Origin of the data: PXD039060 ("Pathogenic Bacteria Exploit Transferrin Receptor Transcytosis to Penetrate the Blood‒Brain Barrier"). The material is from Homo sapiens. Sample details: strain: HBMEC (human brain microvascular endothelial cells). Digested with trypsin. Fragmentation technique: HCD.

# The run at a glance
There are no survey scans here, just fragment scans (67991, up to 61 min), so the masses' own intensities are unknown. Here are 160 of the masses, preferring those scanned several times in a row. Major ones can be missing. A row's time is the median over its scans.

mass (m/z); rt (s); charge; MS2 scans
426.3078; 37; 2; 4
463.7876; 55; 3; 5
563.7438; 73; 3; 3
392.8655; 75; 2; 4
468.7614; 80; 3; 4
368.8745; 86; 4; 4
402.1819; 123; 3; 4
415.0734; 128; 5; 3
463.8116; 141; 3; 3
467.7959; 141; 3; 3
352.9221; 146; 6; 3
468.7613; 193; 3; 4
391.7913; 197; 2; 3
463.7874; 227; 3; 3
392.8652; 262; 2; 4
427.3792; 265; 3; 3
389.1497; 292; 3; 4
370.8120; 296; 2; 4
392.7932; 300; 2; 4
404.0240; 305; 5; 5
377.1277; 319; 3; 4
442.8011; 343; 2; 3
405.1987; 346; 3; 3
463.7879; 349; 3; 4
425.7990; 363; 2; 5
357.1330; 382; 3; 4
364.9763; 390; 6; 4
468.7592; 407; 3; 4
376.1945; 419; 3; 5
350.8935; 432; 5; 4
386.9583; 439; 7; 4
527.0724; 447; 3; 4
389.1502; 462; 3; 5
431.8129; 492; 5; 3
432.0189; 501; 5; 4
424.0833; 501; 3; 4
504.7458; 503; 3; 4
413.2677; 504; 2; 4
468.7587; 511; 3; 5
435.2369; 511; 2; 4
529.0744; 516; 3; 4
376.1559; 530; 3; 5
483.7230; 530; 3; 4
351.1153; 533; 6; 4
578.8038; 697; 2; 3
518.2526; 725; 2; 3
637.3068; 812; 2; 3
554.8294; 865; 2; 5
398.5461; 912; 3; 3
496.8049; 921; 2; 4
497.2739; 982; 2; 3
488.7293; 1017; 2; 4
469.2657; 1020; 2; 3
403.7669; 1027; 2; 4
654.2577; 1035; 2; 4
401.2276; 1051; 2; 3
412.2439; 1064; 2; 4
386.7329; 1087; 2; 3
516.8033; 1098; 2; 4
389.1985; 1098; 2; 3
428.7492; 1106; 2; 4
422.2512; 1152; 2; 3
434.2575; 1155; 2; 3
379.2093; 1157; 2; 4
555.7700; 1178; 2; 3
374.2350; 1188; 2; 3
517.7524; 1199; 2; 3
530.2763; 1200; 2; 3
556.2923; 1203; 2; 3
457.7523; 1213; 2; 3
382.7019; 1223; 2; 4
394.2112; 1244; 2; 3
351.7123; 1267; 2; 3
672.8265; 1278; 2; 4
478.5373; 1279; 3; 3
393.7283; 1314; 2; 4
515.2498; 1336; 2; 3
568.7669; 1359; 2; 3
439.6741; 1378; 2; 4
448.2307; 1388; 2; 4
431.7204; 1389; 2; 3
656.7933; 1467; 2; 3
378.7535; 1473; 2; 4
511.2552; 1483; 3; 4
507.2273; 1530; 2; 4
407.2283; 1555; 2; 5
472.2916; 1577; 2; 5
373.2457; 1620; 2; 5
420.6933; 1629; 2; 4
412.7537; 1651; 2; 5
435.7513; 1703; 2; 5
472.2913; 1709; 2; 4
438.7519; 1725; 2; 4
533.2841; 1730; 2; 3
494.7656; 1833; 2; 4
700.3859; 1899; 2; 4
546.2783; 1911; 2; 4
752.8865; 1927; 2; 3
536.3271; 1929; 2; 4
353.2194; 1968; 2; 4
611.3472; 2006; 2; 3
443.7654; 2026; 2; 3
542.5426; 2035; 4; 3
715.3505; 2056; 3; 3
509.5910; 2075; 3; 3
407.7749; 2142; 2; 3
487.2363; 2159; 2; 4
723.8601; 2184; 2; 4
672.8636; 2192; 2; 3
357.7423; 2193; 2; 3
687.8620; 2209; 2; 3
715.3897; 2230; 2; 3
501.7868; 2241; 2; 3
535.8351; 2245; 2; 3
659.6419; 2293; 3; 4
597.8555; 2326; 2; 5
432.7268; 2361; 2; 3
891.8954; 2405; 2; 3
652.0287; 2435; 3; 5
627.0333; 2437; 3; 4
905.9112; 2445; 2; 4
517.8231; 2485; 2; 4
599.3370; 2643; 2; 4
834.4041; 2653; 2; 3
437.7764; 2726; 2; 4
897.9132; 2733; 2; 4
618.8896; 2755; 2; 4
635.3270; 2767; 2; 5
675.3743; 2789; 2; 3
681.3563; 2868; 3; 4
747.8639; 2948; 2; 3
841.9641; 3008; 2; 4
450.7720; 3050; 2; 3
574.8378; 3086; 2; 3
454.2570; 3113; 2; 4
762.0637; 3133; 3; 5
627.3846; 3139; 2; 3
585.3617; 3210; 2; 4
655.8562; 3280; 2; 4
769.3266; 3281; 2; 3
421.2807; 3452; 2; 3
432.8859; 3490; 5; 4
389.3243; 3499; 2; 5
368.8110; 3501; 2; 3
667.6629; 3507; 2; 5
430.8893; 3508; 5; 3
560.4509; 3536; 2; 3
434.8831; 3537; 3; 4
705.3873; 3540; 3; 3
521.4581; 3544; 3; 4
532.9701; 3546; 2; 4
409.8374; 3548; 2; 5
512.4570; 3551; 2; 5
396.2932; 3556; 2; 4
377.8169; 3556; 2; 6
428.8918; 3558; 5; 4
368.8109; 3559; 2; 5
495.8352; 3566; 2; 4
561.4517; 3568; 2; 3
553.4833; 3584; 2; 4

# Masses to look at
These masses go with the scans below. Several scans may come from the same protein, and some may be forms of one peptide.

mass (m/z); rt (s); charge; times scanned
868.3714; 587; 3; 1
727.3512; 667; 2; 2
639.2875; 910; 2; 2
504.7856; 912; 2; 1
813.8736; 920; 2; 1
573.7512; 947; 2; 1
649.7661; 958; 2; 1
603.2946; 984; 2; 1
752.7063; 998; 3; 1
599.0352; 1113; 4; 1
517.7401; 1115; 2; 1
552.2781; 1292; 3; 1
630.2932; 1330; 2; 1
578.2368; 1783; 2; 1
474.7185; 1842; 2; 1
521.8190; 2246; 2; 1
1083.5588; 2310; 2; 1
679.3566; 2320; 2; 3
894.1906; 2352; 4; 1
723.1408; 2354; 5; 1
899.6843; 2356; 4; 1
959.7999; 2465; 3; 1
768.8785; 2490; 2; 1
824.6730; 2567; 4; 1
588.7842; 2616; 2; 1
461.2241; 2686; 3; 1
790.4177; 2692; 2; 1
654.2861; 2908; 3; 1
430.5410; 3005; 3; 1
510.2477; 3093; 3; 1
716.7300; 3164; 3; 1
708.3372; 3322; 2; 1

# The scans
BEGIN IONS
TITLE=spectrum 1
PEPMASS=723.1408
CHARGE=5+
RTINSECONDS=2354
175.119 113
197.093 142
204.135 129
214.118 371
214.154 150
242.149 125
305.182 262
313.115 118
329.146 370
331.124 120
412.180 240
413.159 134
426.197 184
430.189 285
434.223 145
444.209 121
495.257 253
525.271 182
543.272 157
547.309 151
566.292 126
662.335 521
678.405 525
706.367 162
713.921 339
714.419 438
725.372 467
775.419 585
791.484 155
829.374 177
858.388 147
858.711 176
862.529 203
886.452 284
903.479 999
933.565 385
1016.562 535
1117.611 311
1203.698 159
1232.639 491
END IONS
Explained peaks: no ion series assigned
Assignment: no confident match

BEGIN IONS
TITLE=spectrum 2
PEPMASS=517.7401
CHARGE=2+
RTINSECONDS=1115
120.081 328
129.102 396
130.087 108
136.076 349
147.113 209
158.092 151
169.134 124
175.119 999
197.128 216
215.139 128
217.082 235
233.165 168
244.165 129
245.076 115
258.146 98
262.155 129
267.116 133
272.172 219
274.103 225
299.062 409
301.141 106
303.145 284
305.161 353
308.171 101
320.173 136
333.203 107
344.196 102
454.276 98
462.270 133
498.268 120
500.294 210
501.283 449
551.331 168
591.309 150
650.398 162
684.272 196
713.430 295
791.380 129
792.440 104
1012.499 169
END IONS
Explained peaks: 120.081 -> imm(F), 136.076 -> imm(Y), 158.092 -> y(1)-NH3, 175.119 -> y(1), 217.082 -> a(2), 245.076 -> b(2), 272.172 -> y(2)
Assignment: DEAFYHPR
Match probability: 90%
Not ruled out: none close
From: PAX-interacting protein 1 (PAXIP1, Q6ZW49)

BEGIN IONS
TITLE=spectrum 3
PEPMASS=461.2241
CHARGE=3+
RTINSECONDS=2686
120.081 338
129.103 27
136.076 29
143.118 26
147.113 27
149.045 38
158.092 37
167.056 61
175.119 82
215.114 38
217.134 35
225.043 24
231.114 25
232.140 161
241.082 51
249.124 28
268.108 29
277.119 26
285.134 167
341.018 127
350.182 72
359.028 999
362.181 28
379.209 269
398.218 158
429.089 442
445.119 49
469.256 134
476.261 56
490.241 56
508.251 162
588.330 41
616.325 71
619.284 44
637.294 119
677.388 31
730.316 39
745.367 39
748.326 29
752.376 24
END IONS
Explained peaks: 120.081 -> imm(F), 158.092 -> y(1)-NH3, 175.119 -> y(1), 215.114 -> y(2)-NH3, 232.140 -> y(2), 249.124 -> internal FE-CO, 277.119 -> internal FE, 285.134 -> b(2), 362.181 -> y(3)-NH3, 379.209 -> y(3), 398.218 -> b(3), 469.256 -> b(4), 490.241 -> y(4)-H2O, 508.251 -> y(4), 588.330 -> a(5), 616.325 -> b(5), 619.284 -> y(5)-H2O, 637.294 -> y(5), 745.367 -> b(6), 748.326 -> y(6)-H2O
Assignment: FHLAFEEEFGR
Match probability: 99%
Not ruled out: none close
From: Eukaryotic translation initiation factor 3 subunit I (EIF3I, Q13347)

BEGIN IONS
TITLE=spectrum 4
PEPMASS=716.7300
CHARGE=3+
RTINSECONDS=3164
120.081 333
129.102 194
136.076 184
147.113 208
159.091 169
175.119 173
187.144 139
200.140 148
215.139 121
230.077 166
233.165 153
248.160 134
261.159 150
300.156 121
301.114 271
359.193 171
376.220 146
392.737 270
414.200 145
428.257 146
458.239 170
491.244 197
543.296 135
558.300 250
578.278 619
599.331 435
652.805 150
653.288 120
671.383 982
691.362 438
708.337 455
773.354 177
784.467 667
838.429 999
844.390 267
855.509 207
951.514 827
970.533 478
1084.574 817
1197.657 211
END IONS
Explained peaks: 120.081 -> imm(F), 129.102 -> y(1)-H2O, 147.113 -> y(1), 187.144 -> internal TI-CO, 215.139 -> internal TI, 230.077 -> internal DN, 233.165 -> internal IF-CO, 248.160 -> y(2), 261.159 -> internal IF, 300.156 -> internal IAD, 301.114 -> internal ADN, 359.193 -> y(3)-NH3, 376.220 -> y(3), 392.737 -> b(7) 2+, 414.200 -> internal IADN, 428.257 -> b(8) 2+, 491.244 -> y(4), 558.300 -> b(5), 578.278 -> y(5), 599.331 -> b(11) 2+, 671.383 -> b(6), 691.362 -> y(6), 784.467 -> b(7), 838.429 -> y(7), 855.509 -> b(8), 951.514 -> y(8), 970.533 -> b(9), 1084.574 -> b(10), 1197.657 -> b(11)
Assignment: RQATTIIADNIIFLSDQTK
Match probability: 99%
Not ruled out: none close
From: Single-stranded DNA-binding protein, mitochondrial (SSBP1, Q04837)

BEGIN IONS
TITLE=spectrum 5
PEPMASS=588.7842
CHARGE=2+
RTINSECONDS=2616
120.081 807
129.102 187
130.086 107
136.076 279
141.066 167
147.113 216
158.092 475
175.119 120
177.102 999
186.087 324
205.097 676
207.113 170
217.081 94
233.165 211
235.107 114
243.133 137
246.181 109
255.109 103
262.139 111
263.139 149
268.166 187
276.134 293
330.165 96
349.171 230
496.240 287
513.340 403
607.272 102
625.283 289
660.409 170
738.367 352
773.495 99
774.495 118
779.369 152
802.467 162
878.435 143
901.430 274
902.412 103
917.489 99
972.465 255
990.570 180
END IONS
Explained peaks: 120.081 -> imm(F), 129.102 -> y(1)-H2O, 130.086 -> y(1)-NH3, 136.076 -> imm(Y), 147.113 -> y(1), 177.102 -> a(2), 205.097 -> b(2), 207.113 -> internal AY-CO, 235.107 -> internal AY, 243.133 -> internal IE, 262.139 -> y(2), 276.134 -> b(3), 349.171 -> y(3), 496.240 -> y(4), 607.272 -> y(5)-H2O, 625.283 -> y(5), 738.367 -> y(6), 901.430 -> y(7), 972.465 -> y(8)
Assignment: GFAYIEFSDK
Match probability: 99%
Not ruled out: none close
From: Polyadenylate-binding protein 2 (PABPN1, Q86U42) (or a close relative)

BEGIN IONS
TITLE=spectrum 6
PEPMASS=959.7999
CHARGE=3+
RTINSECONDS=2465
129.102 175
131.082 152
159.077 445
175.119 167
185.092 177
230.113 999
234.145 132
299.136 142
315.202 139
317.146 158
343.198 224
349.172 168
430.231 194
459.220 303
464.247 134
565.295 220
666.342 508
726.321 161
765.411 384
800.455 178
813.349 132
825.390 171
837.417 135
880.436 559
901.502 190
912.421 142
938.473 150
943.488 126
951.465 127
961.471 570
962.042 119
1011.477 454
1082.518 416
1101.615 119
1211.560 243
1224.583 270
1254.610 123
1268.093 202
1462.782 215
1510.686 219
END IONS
Explained peaks: 131.082 -> a(2), 159.077 -> b(2), 175.119 -> y(1), 185.092 -> internal SP, 230.113 -> b(3), 299.136 -> internal SPN, 315.202 -> a(4), 343.198 -> b(4), 430.231 -> b(5), 464.247 -> y(4), 565.295 -> y(5), 666.342 -> y(6), 726.321 -> internal PNYDHV, 765.411 -> y(7), 880.436 -> y(8), 1011.477 -> y(9), 1082.518 -> y(10), 1211.560 -> y(11), 1224.583 -> y(23) 2+, 1254.610 -> b(12), 1268.093 -> y(24) 2+, 1510.686 -> y(15)
Assignment: SAALSPNYDHVVLGGGQEAMDVTTTSTR
Match probability: 99%
Not ruled out: none close
From: Eukaryotic translation initiation factor 3 subunit I (EIF3I, Q13347)

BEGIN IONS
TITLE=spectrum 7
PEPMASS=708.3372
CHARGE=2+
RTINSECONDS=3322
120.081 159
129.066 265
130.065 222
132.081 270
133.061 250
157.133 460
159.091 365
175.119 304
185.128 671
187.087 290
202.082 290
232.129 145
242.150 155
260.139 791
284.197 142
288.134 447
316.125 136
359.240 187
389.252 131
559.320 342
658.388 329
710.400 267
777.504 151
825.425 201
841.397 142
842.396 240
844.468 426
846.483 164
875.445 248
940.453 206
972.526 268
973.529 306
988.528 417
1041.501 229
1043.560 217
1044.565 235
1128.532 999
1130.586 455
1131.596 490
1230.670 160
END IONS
Explained peaks: 120.081 -> imm(F), 159.091 -> imm(W), 175.119 -> y(1), 242.150 -> internal AGL, 260.139 -> a(2), 288.134 -> b(2), 710.400 -> y(6), 825.425 -> y(7), 940.453 -> y(8), 1041.501 -> y(9), 1128.532 -> y(10)
Assignment: TWSTDDFFAGLR
Match probability: 99%
Not ruled out: none close
From: WD repeat-containing protein 55 (WDR55, Q9H6Y2)

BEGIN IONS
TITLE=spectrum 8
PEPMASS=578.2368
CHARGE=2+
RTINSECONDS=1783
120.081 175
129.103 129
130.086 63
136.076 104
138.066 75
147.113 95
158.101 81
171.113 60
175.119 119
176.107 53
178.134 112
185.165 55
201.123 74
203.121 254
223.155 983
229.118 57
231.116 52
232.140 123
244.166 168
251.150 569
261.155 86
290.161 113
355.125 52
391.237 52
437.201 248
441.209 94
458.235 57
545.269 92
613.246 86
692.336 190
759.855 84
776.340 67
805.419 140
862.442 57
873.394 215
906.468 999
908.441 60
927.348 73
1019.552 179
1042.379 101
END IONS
Explained peaks: 129.103 -> y(1)-H2O, 130.086 -> y(1)-NH3, 136.076 -> imm(Y), 147.113 -> y(1), 201.123 -> a(2), 229.118 -> b(2), 927.348 -> y(7), 1042.379 -> y(8)
Assignment: IDYGEYMDK with a sodium ion in place of a proton (+21.982 Da); the site is not settled
Match probability: 40%
Not ruled out: none close
From: Single-stranded DNA-binding protein, mitochondrial (SSBP1, Q04837), if the peptide is right

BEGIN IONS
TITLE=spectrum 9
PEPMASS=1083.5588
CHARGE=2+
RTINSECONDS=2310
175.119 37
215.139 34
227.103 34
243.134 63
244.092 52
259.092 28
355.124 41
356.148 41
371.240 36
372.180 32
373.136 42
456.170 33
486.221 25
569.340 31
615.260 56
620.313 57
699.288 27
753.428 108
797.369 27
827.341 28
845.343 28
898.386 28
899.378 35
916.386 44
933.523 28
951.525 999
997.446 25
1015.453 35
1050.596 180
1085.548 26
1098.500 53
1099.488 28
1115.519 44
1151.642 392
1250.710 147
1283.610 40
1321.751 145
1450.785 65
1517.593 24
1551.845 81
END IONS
Explained peaks: 175.119 -> y(1), 215.139 -> a(2), 243.134 -> b(2), 244.092 -> internal EN, 259.092 -> internal EE, 355.124 -> internal EEN-H2O, 371.240 -> y(3), 372.180 -> b(3), 373.136 -> internal EEN, 486.221 -> b(4), 569.340 -> y(5), 615.260 -> b(5), 699.288 -> b(6)-NH3, 753.428 -> y(7), 827.341 -> b(7)-H2O, 845.343 -> b(7), 898.386 -> b(8)-H2O, 916.386 -> b(8), 933.523 -> y(9)-H2O, 951.525 -> y(9), 997.446 -> b(9)-H2O, 1015.453 -> b(9), 1050.596 -> y(10), 1098.500 -> b(10)-H2O, 1099.488 -> b(10)-NH3, 1151.642 -> y(11), 1250.710 -> y(12), 1321.751 -> y(13), 1450.785 -> y(14), 1551.845 -> y(15)
Assignment: LEENETEAVTVPTPSPTPVR
Match probability: 99%
Not ruled out: none close
From: BAR/IMD domain-containing adapter protein 2-like 1 (BAIAP2L1, Q9UHR4)

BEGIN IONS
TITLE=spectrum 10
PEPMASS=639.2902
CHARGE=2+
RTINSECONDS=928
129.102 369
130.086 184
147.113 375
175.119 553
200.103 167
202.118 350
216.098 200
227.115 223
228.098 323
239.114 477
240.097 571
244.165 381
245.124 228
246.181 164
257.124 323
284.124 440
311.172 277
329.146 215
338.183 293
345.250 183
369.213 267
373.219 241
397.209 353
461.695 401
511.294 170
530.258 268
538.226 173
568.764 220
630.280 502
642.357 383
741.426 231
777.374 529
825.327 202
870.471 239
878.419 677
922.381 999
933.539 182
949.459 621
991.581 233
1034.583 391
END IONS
Explained peaks: 129.102 -> y(1)-H2O, 130.086 -> y(1)-NH3, 147.113 -> y(1), 239.114 -> b(2)-H2O, 240.097 -> b(2)-NH3, 257.124 -> b(2), 338.183 -> b(3)-H2O, 461.695 -> y(8) 2+, 630.280 -> precursor-H2O 2+, 825.327 -> y(7), 922.381 -> y(8)
Assignment: QQVPSEDSMEK
Match probability: 90%
Not ruled out: none close
From: Kinesin-like protein KIF20A (KIF20A, O95235)

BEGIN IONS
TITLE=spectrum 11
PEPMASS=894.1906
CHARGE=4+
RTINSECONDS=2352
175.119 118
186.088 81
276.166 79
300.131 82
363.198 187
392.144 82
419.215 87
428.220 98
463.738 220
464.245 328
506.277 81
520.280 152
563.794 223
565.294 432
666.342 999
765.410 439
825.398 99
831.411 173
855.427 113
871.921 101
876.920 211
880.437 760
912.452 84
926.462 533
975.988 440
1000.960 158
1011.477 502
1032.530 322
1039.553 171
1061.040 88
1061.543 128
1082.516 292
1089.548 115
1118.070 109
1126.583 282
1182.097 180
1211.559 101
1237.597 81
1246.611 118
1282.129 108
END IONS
Against scan 6, this peptide measures about 696.36 Da heavier. Shared peaks include that scan's y(4), y(5), y(6), y(7), y(8), y(9), y(10) and y(11). Moved by the same mass: scan 6's b(2) to 855.427 (b(8) here), b(3) to 926.462 (b(9) here), b(4) to 1039.553 (b(10) here), b(5) to 1126.583 (b(11) here).
Explained peaks: 175.119 -> y(1), 186.088 -> internal GQ, 276.166 -> y(2), 300.131 -> internal GGGQ, 363.198 -> y(3), 419.215 -> b(8)-H2O 2+, 428.220 -> b(8) 2+, 463.738 -> b(9) 2+, 464.245 -> y(4), 520.280 -> b(10) 2+, 563.794 -> b(11) 2+, 565.294 -> y(5), 666.342 -> y(6), 765.410 -> y(7), 831.411 -> b(24) 3+, 855.427 -> b(8), 876.920 -> b(16) 2+, 880.437 -> y(8), 926.462 -> b(9), 975.988 -> b(18) 2+, 1011.477 -> y(9), 1032.530 -> b(19) 2+, 1039.553 -> b(10), 1061.040 -> b(20) 2+, 1061.543 -> b(20) 2+ iso1, 1082.516 -> y(10), 1089.548 -> b(21) 2+, 1118.070 -> b(22) 2+, 1126.583 -> b(11), 1182.097 -> b(23) 2+, 1211.559 -> y(11), 1237.597 -> b(24)-H2O 2+, 1246.611 -> b(24) 2+, 1282.129 -> b(25) 2+
Assignment: TERPVNSAALSPNYDHVVLGGGQEAMDVTTTSTR
Match probability: 99%
Not ruled out: none close
From: Eukaryotic translation initiation factor 3 subunit I (EIF3I, Q13347)

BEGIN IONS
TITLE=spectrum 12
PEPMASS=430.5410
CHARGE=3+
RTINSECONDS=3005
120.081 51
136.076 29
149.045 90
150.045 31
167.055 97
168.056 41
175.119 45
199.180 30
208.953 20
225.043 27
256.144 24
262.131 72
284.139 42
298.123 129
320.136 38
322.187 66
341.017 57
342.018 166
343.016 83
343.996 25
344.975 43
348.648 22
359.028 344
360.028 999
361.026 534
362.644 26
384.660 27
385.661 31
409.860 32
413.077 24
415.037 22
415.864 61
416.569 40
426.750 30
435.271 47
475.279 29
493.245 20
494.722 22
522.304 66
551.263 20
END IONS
Explained peaks: 120.081 -> imm(F), 175.119 -> y(1), 322.187 -> y(2), 435.271 -> y(3), 494.722 -> y(8) 2+, 522.304 -> y(4), 551.263 -> y(9) 2+
Assignment: TSLALDESLFR, carrying a calcium ion in place of two protons (+37.947 Da) at an undetermined site
Match probability: 40%
Not ruled out: none close
From: Polyadenylate-binding protein 2 (PABPN1, Q86U42) (or a close relative), if the peptide is right

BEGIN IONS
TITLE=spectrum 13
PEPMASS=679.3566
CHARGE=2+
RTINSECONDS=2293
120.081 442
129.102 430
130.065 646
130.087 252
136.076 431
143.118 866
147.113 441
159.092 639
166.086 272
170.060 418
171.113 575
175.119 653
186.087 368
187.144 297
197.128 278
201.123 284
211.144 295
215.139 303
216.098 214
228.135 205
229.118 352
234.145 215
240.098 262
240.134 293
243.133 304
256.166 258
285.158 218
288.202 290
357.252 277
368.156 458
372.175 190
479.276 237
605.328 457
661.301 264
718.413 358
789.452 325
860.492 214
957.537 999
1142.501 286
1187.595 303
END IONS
Explained peaks: 143.118 -> a(2), 171.113 -> b(2), 175.119 -> y(1), 240.134 -> internal PAA, 256.166 -> internal AAI, 288.202 -> y(2), 479.276 -> y(9) 2+, 605.328 -> y(5), 718.413 -> y(6), 789.452 -> y(7), 860.492 -> y(8), 957.537 -> y(9), 1187.595 -> y(11)
Assignment: AVDDPAAITSEIR
Match probability: 99%
Not ruled out: none close
From: E3 UFM1-protein ligase 1 (UFL1, O94874)

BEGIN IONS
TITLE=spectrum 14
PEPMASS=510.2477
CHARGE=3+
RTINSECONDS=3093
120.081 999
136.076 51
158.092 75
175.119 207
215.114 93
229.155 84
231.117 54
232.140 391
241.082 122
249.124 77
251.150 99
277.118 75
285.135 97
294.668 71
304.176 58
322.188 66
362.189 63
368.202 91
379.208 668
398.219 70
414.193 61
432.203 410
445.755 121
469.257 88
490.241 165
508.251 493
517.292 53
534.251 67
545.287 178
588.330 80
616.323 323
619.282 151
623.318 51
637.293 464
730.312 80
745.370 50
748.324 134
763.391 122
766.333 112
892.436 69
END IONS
Relative to scan 3, the neutral mass is about 147.07 Da heavier. Shared peaks include that scan's y(1), y(2), y(3), y(4) and y(5). Shifted by that mass: that scan's b(2) to 432.203 (b(3) here), b(3) to 545.287 (b(4) here), b(4) to 616.323 (b(5) here), b(5) to 763.391 (b(6) here), b(6) to 892.436 (b(7) here).
Explained peaks: 120.081 -> imm(F), 158.092 -> y(1)-NH3, 175.119 -> y(1), 215.114 -> y(2)-NH3, 232.140 -> y(2), 249.124 -> internal FE-CO, 251.150 -> internal HL, 277.118 -> internal FE, 285.135 -> internal FH, 322.188 -> internal HLA, 379.208 -> y(3), 398.219 -> internal FHL, 414.193 -> b(3)-H2O, 432.203 -> b(3), 469.257 -> internal FHLA, 490.241 -> y(4)-H2O, 508.251 -> y(4), 517.292 -> a(4), 545.287 -> b(4), 588.330 -> a(5), 616.323 -> b(5), 619.282 -> y(5)-H2O, 637.293 -> y(5), 748.324 -> y(6)-H2O, 763.391 -> b(6), 766.333 -> y(6), 892.436 -> b(7)
Assignment: FFHLAFEEEFGR
Match probability: 99%
Not ruled out: none close
From: Eukaryotic translation initiation factor 3 subunit I (EIF3I, Q13347)

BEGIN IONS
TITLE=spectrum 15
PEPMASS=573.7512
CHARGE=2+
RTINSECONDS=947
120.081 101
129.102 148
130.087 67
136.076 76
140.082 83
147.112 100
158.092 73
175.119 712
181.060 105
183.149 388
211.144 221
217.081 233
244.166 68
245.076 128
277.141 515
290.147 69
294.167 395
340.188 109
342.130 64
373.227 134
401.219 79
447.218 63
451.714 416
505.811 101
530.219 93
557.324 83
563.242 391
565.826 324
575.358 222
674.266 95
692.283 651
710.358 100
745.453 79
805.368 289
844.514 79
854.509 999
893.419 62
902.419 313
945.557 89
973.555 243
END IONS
Explained peaks: 158.092 -> y(1)-NH3, 175.119 -> y(1), 183.149 -> internal PL-CO, 211.144 -> internal PL, 217.081 -> a(2), 245.076 -> b(2), 290.147 -> y(2), 340.188 -> internal EPL, 342.130 -> b(3), 451.714 -> y(8) 2+, 563.242 -> y(5), 692.283 -> y(6), 805.368 -> y(7), 902.419 -> y(8)
Assignment: DEPLEGSEDR
Match probability: 99%
Not ruled out: none close
From: Heterogeneous nuclear ribonucleoprotein K (HNRNPK, P61978)

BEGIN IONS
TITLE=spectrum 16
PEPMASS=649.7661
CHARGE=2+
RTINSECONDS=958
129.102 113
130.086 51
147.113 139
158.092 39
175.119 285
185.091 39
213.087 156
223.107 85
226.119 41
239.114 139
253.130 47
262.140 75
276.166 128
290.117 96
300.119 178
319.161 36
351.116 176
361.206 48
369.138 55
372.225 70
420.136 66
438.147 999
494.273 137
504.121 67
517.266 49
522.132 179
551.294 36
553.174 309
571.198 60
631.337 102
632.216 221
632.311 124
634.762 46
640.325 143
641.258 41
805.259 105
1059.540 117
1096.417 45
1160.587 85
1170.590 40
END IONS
Explained peaks: no ion series assigned
Assignment: none found

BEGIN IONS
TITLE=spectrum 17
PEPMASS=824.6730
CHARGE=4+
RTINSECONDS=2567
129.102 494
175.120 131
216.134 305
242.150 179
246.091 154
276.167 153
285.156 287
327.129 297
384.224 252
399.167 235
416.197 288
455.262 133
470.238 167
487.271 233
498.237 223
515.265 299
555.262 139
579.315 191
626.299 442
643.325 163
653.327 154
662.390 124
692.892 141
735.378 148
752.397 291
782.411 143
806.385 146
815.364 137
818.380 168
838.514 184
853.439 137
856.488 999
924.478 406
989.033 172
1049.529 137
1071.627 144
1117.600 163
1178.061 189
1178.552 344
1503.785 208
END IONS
Explained peaks: 129.102 -> y(1)-H2O, 455.262 -> b(5), 662.390 -> y(6), 752.397 -> y(14) 2+, 782.411 -> b(8), 853.439 -> b(9), 924.478 -> b(10), 1049.529 -> y(10), 1503.785 -> y(14)
Assignment: APASKPETAAPNDANGTAKPPFLSGENPFATVK
Match probability: 60%
Not ruled out: none close
From: BAR/IMD domain-containing adapter protein 2-like 1 (BAIAP2L1, Q9UHR4), if the peptide is right

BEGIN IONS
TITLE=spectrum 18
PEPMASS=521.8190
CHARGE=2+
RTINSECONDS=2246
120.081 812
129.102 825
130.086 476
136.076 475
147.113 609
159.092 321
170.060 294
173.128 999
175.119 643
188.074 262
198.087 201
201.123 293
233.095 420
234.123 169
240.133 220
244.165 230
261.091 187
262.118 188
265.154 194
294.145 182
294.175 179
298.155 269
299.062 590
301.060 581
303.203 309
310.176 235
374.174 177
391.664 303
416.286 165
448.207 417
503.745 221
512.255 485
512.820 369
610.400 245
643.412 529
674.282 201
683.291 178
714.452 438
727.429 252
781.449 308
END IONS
Explained peaks: 129.102 -> y(1)-H2O, 130.086 -> y(1)-NH3, 147.113 -> y(1), 198.087 -> b(2)-H2O, 303.203 -> y(3), 416.286 -> y(4), 643.412 -> y(7), 714.452 -> y(8)
Assignment: QSLAGGIIGVK
Match probability: 99%
Not ruled out: none close
From: Heterogeneous nuclear ribonucleoprotein K (HNRNPK, P61978)

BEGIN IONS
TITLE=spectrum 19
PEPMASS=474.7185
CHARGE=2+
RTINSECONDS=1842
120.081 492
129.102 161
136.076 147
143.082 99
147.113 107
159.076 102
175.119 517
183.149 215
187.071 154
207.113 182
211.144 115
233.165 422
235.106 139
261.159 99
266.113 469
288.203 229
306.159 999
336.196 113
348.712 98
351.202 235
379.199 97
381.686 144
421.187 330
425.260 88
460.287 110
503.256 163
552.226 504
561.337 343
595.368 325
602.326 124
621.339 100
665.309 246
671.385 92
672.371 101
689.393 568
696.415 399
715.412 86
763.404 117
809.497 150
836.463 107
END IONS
Explained peaks: 159.076 -> a(2), 175.119 -> y(1), 187.071 -> b(2), 266.113 -> b(3)-H2O, 306.159 -> y(2), 379.199 -> b(4)-H2O, 381.686 -> y(6) 2+, 421.187 -> y(3), 552.226 -> y(4), 665.309 -> y(5)
Assignment: EGPLMDMR
Match probability: 99%
Not ruled out: none close
From: WD repeat-containing protein 55 (WDR55, Q9H6Y2)

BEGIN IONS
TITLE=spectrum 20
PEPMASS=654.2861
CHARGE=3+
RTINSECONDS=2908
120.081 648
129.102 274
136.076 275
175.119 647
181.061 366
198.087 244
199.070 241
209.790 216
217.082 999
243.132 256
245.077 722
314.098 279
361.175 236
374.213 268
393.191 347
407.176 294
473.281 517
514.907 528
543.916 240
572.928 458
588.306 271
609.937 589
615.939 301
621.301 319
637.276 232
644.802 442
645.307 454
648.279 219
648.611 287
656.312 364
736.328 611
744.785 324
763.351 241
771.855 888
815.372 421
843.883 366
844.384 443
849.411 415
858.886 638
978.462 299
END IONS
Explained peaks: 136.076 -> imm(Y), 175.119 -> y(1), 217.082 -> a(2), 245.077 -> b(2), 314.098 -> b(3)-H2O, 374.213 -> y(3), 473.281 -> y(4), 543.916 -> y(15) 3+, 572.928 -> y(16) 3+, 615.939 -> y(17) 3+, 648.279 -> precursor-H2O 3+, 648.611 -> precursor-NH3 3+, 771.855 -> y(14) 2+, 815.372 -> y(15) 2+, 858.886 -> y(16) 2+
Assignment: DESSPYAAMLAAQDVAQR plus a calcium ion in place of two protons (+37.947 Da), site not determined
Match probability: 40%
Not ruled out: none close
From: Small ribosomal subunit protein uS11 (RPS14, P62263), if the peptide is right

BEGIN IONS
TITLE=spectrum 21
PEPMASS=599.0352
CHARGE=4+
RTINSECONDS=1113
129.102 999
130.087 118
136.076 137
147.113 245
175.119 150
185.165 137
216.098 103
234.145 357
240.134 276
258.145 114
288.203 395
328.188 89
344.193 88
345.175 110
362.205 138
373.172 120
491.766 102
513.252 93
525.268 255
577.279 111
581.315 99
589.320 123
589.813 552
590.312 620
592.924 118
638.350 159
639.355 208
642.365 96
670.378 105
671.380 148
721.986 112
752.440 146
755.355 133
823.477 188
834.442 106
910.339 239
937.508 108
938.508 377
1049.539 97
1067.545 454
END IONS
Explained peaks: 129.102 -> y(1)-H2O, 130.087 -> y(1)-NH3, 136.076 -> imm(Y), 147.113 -> y(1), 185.165 -> a(2), 258.145 -> y(2)-NH3, 642.365 -> y(6)
Assignment: VLQHYQESDKGEELGPGNVQK plus a potassium ion in place of a proton (+37.956 Da), site not determined
Match probability: 40%
Not ruled out: none close
From: Mitochondrial carrier homolog 2 (MTCH2, Q9Y6C9), if the peptide is right

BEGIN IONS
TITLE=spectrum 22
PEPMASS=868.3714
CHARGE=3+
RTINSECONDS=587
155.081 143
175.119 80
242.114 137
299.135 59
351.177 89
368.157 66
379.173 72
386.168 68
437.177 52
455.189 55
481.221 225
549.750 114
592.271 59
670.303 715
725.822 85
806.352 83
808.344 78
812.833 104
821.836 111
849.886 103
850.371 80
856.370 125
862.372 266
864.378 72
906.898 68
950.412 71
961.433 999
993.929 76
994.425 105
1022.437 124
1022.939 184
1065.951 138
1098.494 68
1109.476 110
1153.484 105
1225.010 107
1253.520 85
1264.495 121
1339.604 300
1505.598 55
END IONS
Explained peaks: 155.081 -> b(2), 175.119 -> y(1), 242.114 -> b(3), 299.135 -> b(4), 368.157 -> b(5)-H2O, 379.173 -> internal PGSH, 386.168 -> b(5), 455.189 -> b(6)-H2O, 481.221 -> y(10) 2+, 549.750 -> y(11) 2+, 592.271 -> y(6), 670.303 -> y(14) 2+, 725.822 -> y(15)-NH3 2+, 806.352 -> y(17) 2+, 812.833 -> b(19)-H2O 2+, 821.836 -> b(19) 2+, 849.886 -> y(18) 2+, 862.372 -> precursor-H2O 3+, 864.378 -> y(9), 906.898 -> y(19) 2+, 950.412 -> y(20) 2+, 961.433 -> y(10), 993.929 -> y(21) 2+, 994.425 -> y(21) 2+ iso1, 1022.437 -> y(22) 2+, 1022.939 -> y(22) 2+ iso1, 1065.951 -> y(23) 2+, 1098.494 -> y(11), 1109.476 -> y(24) 2+, 1225.010 -> y(27) 2+, 1253.520 -> y(28) 2+, 1264.495 -> b(15), 1339.604 -> y(14), 1505.598 -> b(18)
Assignment: PGSGSSSGSSNSGSQPGSHPGSQSGSGER
Match probability: 99%
Not ruled out: none close
From: Mitogen-activated protein kinase kinase kinase kinase 4 (MAP4K4, O95819)

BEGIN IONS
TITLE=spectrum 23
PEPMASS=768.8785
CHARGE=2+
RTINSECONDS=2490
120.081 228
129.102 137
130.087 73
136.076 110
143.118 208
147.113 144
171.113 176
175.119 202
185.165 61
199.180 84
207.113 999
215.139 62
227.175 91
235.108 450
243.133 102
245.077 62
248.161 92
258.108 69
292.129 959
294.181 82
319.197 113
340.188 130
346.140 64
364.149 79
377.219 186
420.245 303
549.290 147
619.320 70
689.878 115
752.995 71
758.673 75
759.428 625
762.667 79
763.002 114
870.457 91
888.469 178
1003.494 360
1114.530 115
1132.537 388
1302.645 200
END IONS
Explained peaks: 120.081 -> imm(F), 129.102 -> y(1)-H2O, 130.087 -> y(1)-NH3, 143.118 -> internal GL-CO, 147.113 -> y(1), 171.113 -> internal GL, 207.113 -> a(2), 215.139 -> internal LE-CO, 235.108 -> b(2), 243.133 -> internal LE, 245.077 -> internal ED, 248.161 -> y(2), 292.129 -> b(3), 319.197 -> y(3), 340.188 -> internal EPL, 420.245 -> y(4), 549.290 -> y(5), 759.428 -> y(7), 870.457 -> y(8)-H2O, 888.469 -> y(8), 1003.494 -> y(9), 1114.530 -> y(10)-H2O, 1132.537 -> y(10), 1302.645 -> y(12)
Assignment: SFGLEDEPLETATK
Match probability: 99%
Not ruled out: none close
From: Erlin-2 (ERLIN2, O94905)

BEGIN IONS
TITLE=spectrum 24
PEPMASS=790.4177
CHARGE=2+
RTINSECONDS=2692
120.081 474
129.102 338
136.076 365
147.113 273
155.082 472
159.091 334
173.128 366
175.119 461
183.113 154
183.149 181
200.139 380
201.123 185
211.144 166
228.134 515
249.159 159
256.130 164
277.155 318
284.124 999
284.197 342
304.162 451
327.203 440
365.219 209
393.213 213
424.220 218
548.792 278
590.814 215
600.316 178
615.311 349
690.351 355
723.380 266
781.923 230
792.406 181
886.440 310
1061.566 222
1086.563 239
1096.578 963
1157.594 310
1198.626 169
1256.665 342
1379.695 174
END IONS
Explained peaks: 136.076 -> imm(Y), 173.128 -> a(2), 175.119 -> y(1), 183.113 -> b(2)-H2O, 201.123 -> b(2), 284.124 -> internal PGE, 548.792 -> y(9) 2+, 690.351 -> y(12) 2+, 723.380 -> y(6), 886.440 -> y(7), 1096.578 -> y(9), 1379.695 -> y(12)
Assignment: SIPGEPLYNYASIR
Match probability: 75%
Not ruled out: none close
From: EGF domain-specific O-linked N-acetylglucosamine transferase (EOGT, Q5NDL2), if the peptide is right

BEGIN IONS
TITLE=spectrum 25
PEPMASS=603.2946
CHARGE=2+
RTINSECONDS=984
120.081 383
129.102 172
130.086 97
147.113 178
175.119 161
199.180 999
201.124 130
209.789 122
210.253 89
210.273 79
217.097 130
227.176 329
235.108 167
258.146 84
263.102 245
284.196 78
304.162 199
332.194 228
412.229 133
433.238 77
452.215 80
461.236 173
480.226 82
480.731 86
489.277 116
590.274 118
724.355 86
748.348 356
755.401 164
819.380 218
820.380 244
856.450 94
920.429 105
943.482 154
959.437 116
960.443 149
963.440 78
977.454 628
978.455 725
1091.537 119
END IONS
Explained peaks: 120.081 -> imm(F), 129.102 -> y(1)-H2O, 130.086 -> y(1)-NH3, 147.113 -> y(1), 235.108 -> a(2), 258.146 -> y(2)-NH3, 263.102 -> b(2), 412.229 -> y(3), 755.401 -> y(6), 856.450 -> y(7), 943.482 -> y(8)
Assignment: FDSTTLEHQK
Match probability: 99%
Not ruled out: none close
From: Eukaryotic translation initiation factor 3 subunit I (EIF3I, Q13347)

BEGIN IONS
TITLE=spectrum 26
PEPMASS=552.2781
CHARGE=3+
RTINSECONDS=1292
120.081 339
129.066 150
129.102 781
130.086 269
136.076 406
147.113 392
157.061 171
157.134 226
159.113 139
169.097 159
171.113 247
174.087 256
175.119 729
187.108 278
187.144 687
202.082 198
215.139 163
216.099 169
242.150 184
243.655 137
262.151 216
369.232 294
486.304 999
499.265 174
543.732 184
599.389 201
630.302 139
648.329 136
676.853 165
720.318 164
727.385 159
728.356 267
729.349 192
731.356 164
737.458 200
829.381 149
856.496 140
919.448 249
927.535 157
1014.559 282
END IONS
Explained peaks: 174.087 -> a(2), 175.119 -> y(1), 202.082 -> b(2), 243.655 -> y(4) 2+, 486.304 -> y(4), 499.265 -> y(9)-NH3 2+, 599.389 -> y(5), 648.329 -> y(12) 2+, 676.853 -> y(13) 2+, 727.385 -> y(14) 2+, 856.496 -> y(7), 927.535 -> y(8), 1014.559 -> y(9)
Assignment: NSTGSGHSAQELPTIR
Match probability: 99%
Not ruled out: none close
From: Unconventional prefoldin RPB5 interactor 1 (URI1, O94763)

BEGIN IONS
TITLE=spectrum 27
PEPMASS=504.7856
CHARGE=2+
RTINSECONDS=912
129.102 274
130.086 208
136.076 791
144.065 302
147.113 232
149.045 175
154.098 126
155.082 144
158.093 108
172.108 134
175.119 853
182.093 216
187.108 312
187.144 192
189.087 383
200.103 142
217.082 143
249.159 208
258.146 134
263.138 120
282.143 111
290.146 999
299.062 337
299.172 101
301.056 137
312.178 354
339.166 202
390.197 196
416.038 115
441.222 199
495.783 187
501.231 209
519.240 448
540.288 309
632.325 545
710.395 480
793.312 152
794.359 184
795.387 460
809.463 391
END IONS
Explained peaks: 158.093 -> y(1)-NH3, 172.108 -> a(2), 175.119 -> y(1), 182.093 -> b(2)-H2O, 200.103 -> b(2), 282.143 -> b(3)-NH3, 299.172 -> b(3), 312.178 -> y(2), 339.166 -> b(4)-NH3, 441.222 -> y(3), 495.783 -> precursor-H2O 2+, 540.288 -> y(4), 710.395 -> y(6), 809.463 -> y(7)
Assignment: QAVGLVEHR
Match probability: 99%
Not ruled out: none close
From: Unconventional prefoldin RPB5 interactor 1 (URI1, O94763)

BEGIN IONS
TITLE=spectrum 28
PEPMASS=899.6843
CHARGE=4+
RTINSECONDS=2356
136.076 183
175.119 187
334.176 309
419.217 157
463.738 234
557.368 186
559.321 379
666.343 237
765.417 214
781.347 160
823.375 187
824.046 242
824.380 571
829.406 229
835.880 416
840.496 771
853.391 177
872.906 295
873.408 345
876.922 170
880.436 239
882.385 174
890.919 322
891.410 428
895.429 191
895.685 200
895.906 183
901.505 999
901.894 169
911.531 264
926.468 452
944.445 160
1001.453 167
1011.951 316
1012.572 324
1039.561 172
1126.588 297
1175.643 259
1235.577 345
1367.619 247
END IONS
Explained peaks: 136.076 -> imm(Y), 175.119 -> y(1), 419.217 -> b(8)-H2O 2+, 463.738 -> b(9) 2+, 666.343 -> y(6), 765.417 -> y(7), 823.375 -> y(16) 2+, 824.046 -> y(23) 3+, 824.380 -> y(23) 3+ iso1, 872.906 -> y(17) 2+, 873.408 -> y(17) 2+ iso1, 876.922 -> b(16) 2+, 880.436 -> y(8), 895.429 -> precursor-NH3 4+, 895.685 -> precursor-NH3 4+ iso1, 926.468 -> b(9), 944.445 -> b(27) 3+, 1039.561 -> b(10), 1126.588 -> b(11), 1235.577 -> y(23) 2+
Assignment: TERPVNSAALSPNYDHVVLGGGQEAMDVTTTSTR, carrying a sodium ion in place of a proton (+21.982 Da) at an undetermined site
Match probability: 40%
Not ruled out: none close
From: Eukaryotic translation initiation factor 3 subunit I (EIF3I, Q13347), if the peptide is right

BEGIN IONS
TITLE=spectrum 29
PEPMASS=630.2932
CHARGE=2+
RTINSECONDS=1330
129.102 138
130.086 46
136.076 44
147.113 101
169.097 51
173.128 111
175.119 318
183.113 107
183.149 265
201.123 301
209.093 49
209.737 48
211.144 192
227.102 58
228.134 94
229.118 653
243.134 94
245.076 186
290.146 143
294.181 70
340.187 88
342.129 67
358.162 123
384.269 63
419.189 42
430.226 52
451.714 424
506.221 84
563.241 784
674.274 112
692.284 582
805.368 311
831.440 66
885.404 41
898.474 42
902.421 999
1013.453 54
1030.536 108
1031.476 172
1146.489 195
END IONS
Against scan 15, the neutral mass is about 113.08 Da heavier. Recurring here: scan 15's y(1), y(2), y(5), y(6), y(7), y(8) and y(8) 2+. Shifted by that mass: that scan's b(2) to 358.162 (b(3) here).
Explained peaks: 175.119 -> y(1), 183.149 -> internal PL-CO, 201.123 -> a(2), 209.093 -> internal EP-H2O, 211.144 -> internal PL, 227.102 -> internal EP, 229.118 -> b(2), 243.134 -> internal LE, 245.076 -> internal DE, 290.146 -> y(2), 340.187 -> internal EPL, 342.129 -> internal DEP, 358.162 -> b(3), 419.189 -> y(3), 451.714 -> y(8) 2+, 506.221 -> y(4), 563.241 -> y(5), 674.274 -> y(6)-H2O, 692.284 -> y(6), 805.368 -> y(7), 902.421 -> y(8), 1013.453 -> y(9)-H2O, 1146.489 -> y(10)
Assignment: IDEPLEGSEDR
Match probability: 99%
Not ruled out: none close
From: Heterogeneous nuclear ribonucleoprotein K (HNRNPK, P61978)

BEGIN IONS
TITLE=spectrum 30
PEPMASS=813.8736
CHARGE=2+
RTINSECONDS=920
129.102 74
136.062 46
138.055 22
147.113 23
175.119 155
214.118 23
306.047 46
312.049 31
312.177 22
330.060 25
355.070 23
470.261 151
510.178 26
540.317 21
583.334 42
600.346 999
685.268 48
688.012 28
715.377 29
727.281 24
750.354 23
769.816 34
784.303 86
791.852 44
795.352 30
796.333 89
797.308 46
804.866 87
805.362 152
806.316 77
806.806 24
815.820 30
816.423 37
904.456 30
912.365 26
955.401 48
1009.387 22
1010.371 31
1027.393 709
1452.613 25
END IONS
Explained peaks: no ion series assigned
Assignment: no reliable match

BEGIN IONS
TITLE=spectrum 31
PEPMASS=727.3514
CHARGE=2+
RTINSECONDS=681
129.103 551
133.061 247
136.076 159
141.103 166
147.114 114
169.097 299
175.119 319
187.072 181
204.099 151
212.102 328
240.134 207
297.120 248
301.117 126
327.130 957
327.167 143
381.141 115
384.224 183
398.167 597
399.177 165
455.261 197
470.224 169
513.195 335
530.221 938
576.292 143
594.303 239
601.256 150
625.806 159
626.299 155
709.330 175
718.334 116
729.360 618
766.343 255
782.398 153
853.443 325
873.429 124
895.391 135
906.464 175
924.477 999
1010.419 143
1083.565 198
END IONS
Explained peaks: 133.061 -> y(1), 141.103 -> a(2), 169.097 -> b(2), 187.072 -> y(2)-NH3, 204.099 -> y(2), 212.102 -> internal PN, 240.134 -> b(3), 301.117 -> y(3)-H2O, 327.130 -> internal PND, 327.167 -> b(4), 384.224 -> internal PASK, 398.167 -> internal APND, 455.261 -> b(5), 470.224 -> internal PETAA, 513.195 -> y(5)-NH3, 530.221 -> y(5), 601.256 -> y(6), 625.806 -> b(13) 2+, 782.398 -> b(8), 853.443 -> b(9), 906.464 -> b(10)-H2O, 924.477 -> b(10)
Assignment: APASKPETAAPNDAN
Match probability: 99%
Not ruled out: none close
From: BAR/IMD domain-containing adapter protein 2-like 1 (BAIAP2L1, Q9UHR4)

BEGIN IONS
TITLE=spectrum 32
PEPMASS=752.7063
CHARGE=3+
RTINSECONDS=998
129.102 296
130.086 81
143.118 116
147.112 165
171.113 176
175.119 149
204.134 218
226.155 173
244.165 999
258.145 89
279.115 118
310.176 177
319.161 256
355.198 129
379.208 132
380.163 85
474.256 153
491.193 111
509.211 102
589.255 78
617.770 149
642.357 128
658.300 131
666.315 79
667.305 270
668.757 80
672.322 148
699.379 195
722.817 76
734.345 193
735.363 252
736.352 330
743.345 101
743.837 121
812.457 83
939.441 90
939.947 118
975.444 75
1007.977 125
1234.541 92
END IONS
Explained peaks: 129.102 -> y(1)-H2O, 130.086 -> y(1)-NH3, 147.112 -> y(1), 258.145 -> y(2)-NH3, 379.208 -> b(3), 642.357 -> y(6), 658.300 -> b(11) 2+, 672.322 -> y(18) 3+, 699.379 -> y(7), 722.817 -> b(12) 2+, 812.457 -> y(8), 939.441 -> y(17) 2+, 939.947 -> y(17) 2+ iso1, 1007.977 -> y(18) 2+
Assignment: LQHYQESDKGEELGPGNVQK
Match probability: 90%
Not ruled out: none close
From: Mitochondrial carrier homolog 2 (MTCH2, Q9Y6C9)

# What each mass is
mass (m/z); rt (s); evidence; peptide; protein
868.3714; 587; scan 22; PGSGSSSGSSNSGSQPGSHPGSQSGSGER; MAP4K4
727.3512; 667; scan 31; APASKPETAAPNDAN; BAIAP2L1
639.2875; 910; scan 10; QQVPSEDSMEK; KIF20A
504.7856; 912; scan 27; QAVGLVEHR; URI1
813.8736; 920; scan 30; unassigned; -
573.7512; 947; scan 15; DEPLEGSEDR; HNRNPK
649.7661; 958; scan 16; unassigned; -
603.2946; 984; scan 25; FDSTTLEHQK; EIF3I
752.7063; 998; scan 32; LQHYQESDKGEELGPGNVQK; MTCH2
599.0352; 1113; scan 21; VLQHYQESDKGEELGPGNVQK plus a potassium ion in place of a proton (+37.956 Da), site not determined (only a guess); MTCH2, if the peptide is right
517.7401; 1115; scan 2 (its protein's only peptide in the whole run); DEAFYHPR; PAXIP1 (rests on one peptide)
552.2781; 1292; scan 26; NSTGSGHSAQELPTIR; URI1
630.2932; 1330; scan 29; IDEPLEGSEDR; HNRNPK
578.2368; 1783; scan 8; IDYGEYMDK with a sodium ion in place of a proton (+21.982 Da); the site is not settled (only a guess); SSBP1, if the peptide is right
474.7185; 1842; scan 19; EGPLMDMR; WDR55
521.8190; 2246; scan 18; QSLAGGIIGVK; HNRNPK
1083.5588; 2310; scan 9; LEENETEAVTVPTPSPTPVR; BAIAP2L1
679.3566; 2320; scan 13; AVDDPAAITSEIR; UFL1
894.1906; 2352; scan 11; TERPVNSAALSPNYDHVVLGGGQEAMDVTTTSTR; EIF3I
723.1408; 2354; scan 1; unassigned; -
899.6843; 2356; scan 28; TERPVNSAALSPNYDHVVLGGGQEAMDVTTTSTR with a sodium ion in place of a proton (+21.982 Da) (unlocalised) (only a guess); EIF3I, if the peptide is right
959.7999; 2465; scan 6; SAALSPNYDHVVLGGGQEAMDVTTTSTR; EIF3I
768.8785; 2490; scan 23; SFGLEDEPLETATK; ERLIN2
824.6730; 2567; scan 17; APASKPETAAPNDANGTAKPPFLSGENPFATVK (uncertain); BAIAP2L1, if the peptide is right
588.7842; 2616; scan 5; GFAYIEFSDK; PABPN1 (or a close relative)
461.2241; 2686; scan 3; FHLAFEEEFGR; EIF3I
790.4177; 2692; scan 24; SIPGEPLYNYASIR (uncertain); EOGT, if the peptide is right
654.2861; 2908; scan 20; DESSPYAAMLAAQDVAQR + a calcium ion in place of two protons (+37.947 Da) (site open) (only a guess); RPS14, if the peptide is right
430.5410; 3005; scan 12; TSLALDESLFR and a calcium ion in place of two protons (+37.947 Da), position not fixed by the fragments (only a guess); PABPN1 (or a close relative), if the peptide is right
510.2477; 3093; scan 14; FFHLAFEEEFGR; EIF3I
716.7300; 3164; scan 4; RQATTIIADNIIFLSDQTK; SSBP1
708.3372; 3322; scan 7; TWSTDDFFAGLR; WDR55

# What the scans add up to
- Scans 3, 6, 11, 14 and 25: 5 peptides of Eukaryotic translation initiation factor 3 subunit I (EIF3I, Q13347). These scans cover residues 215-224, 228-261 and 269-280 of its 325 residues. Scan 28 may belong here too.
- Scans 7 and 19: 2 peptides of WD repeat-containing protein 55 (WDR55, Q9H6Y2). These scans cover residues 158-165 and 352-363 of its 383 residues.
- Scans 9 and 31: 2 peptides of BAR/IMD domain-containing adapter protein 2-like 1 (BAIAP2L1, Q9UHR4). These scans cover residues 400-419 and 464-478 of its 511 residues. Scan 17 may belong here too.
- Scans 15, 18 and 29: 3 peptides of Heterogeneous nuclear ribonucleoprotein K (HNRNPK, P61978). These scans cover residues 153-163 and 423-433 of its 463 residues.
- Scans 26 and 27: 2 peptides of Unconventional prefoldin RPB5 interactor 1 (URI1, O94763). These scans cover residues 112-120 and 371-386 of its 535 residues.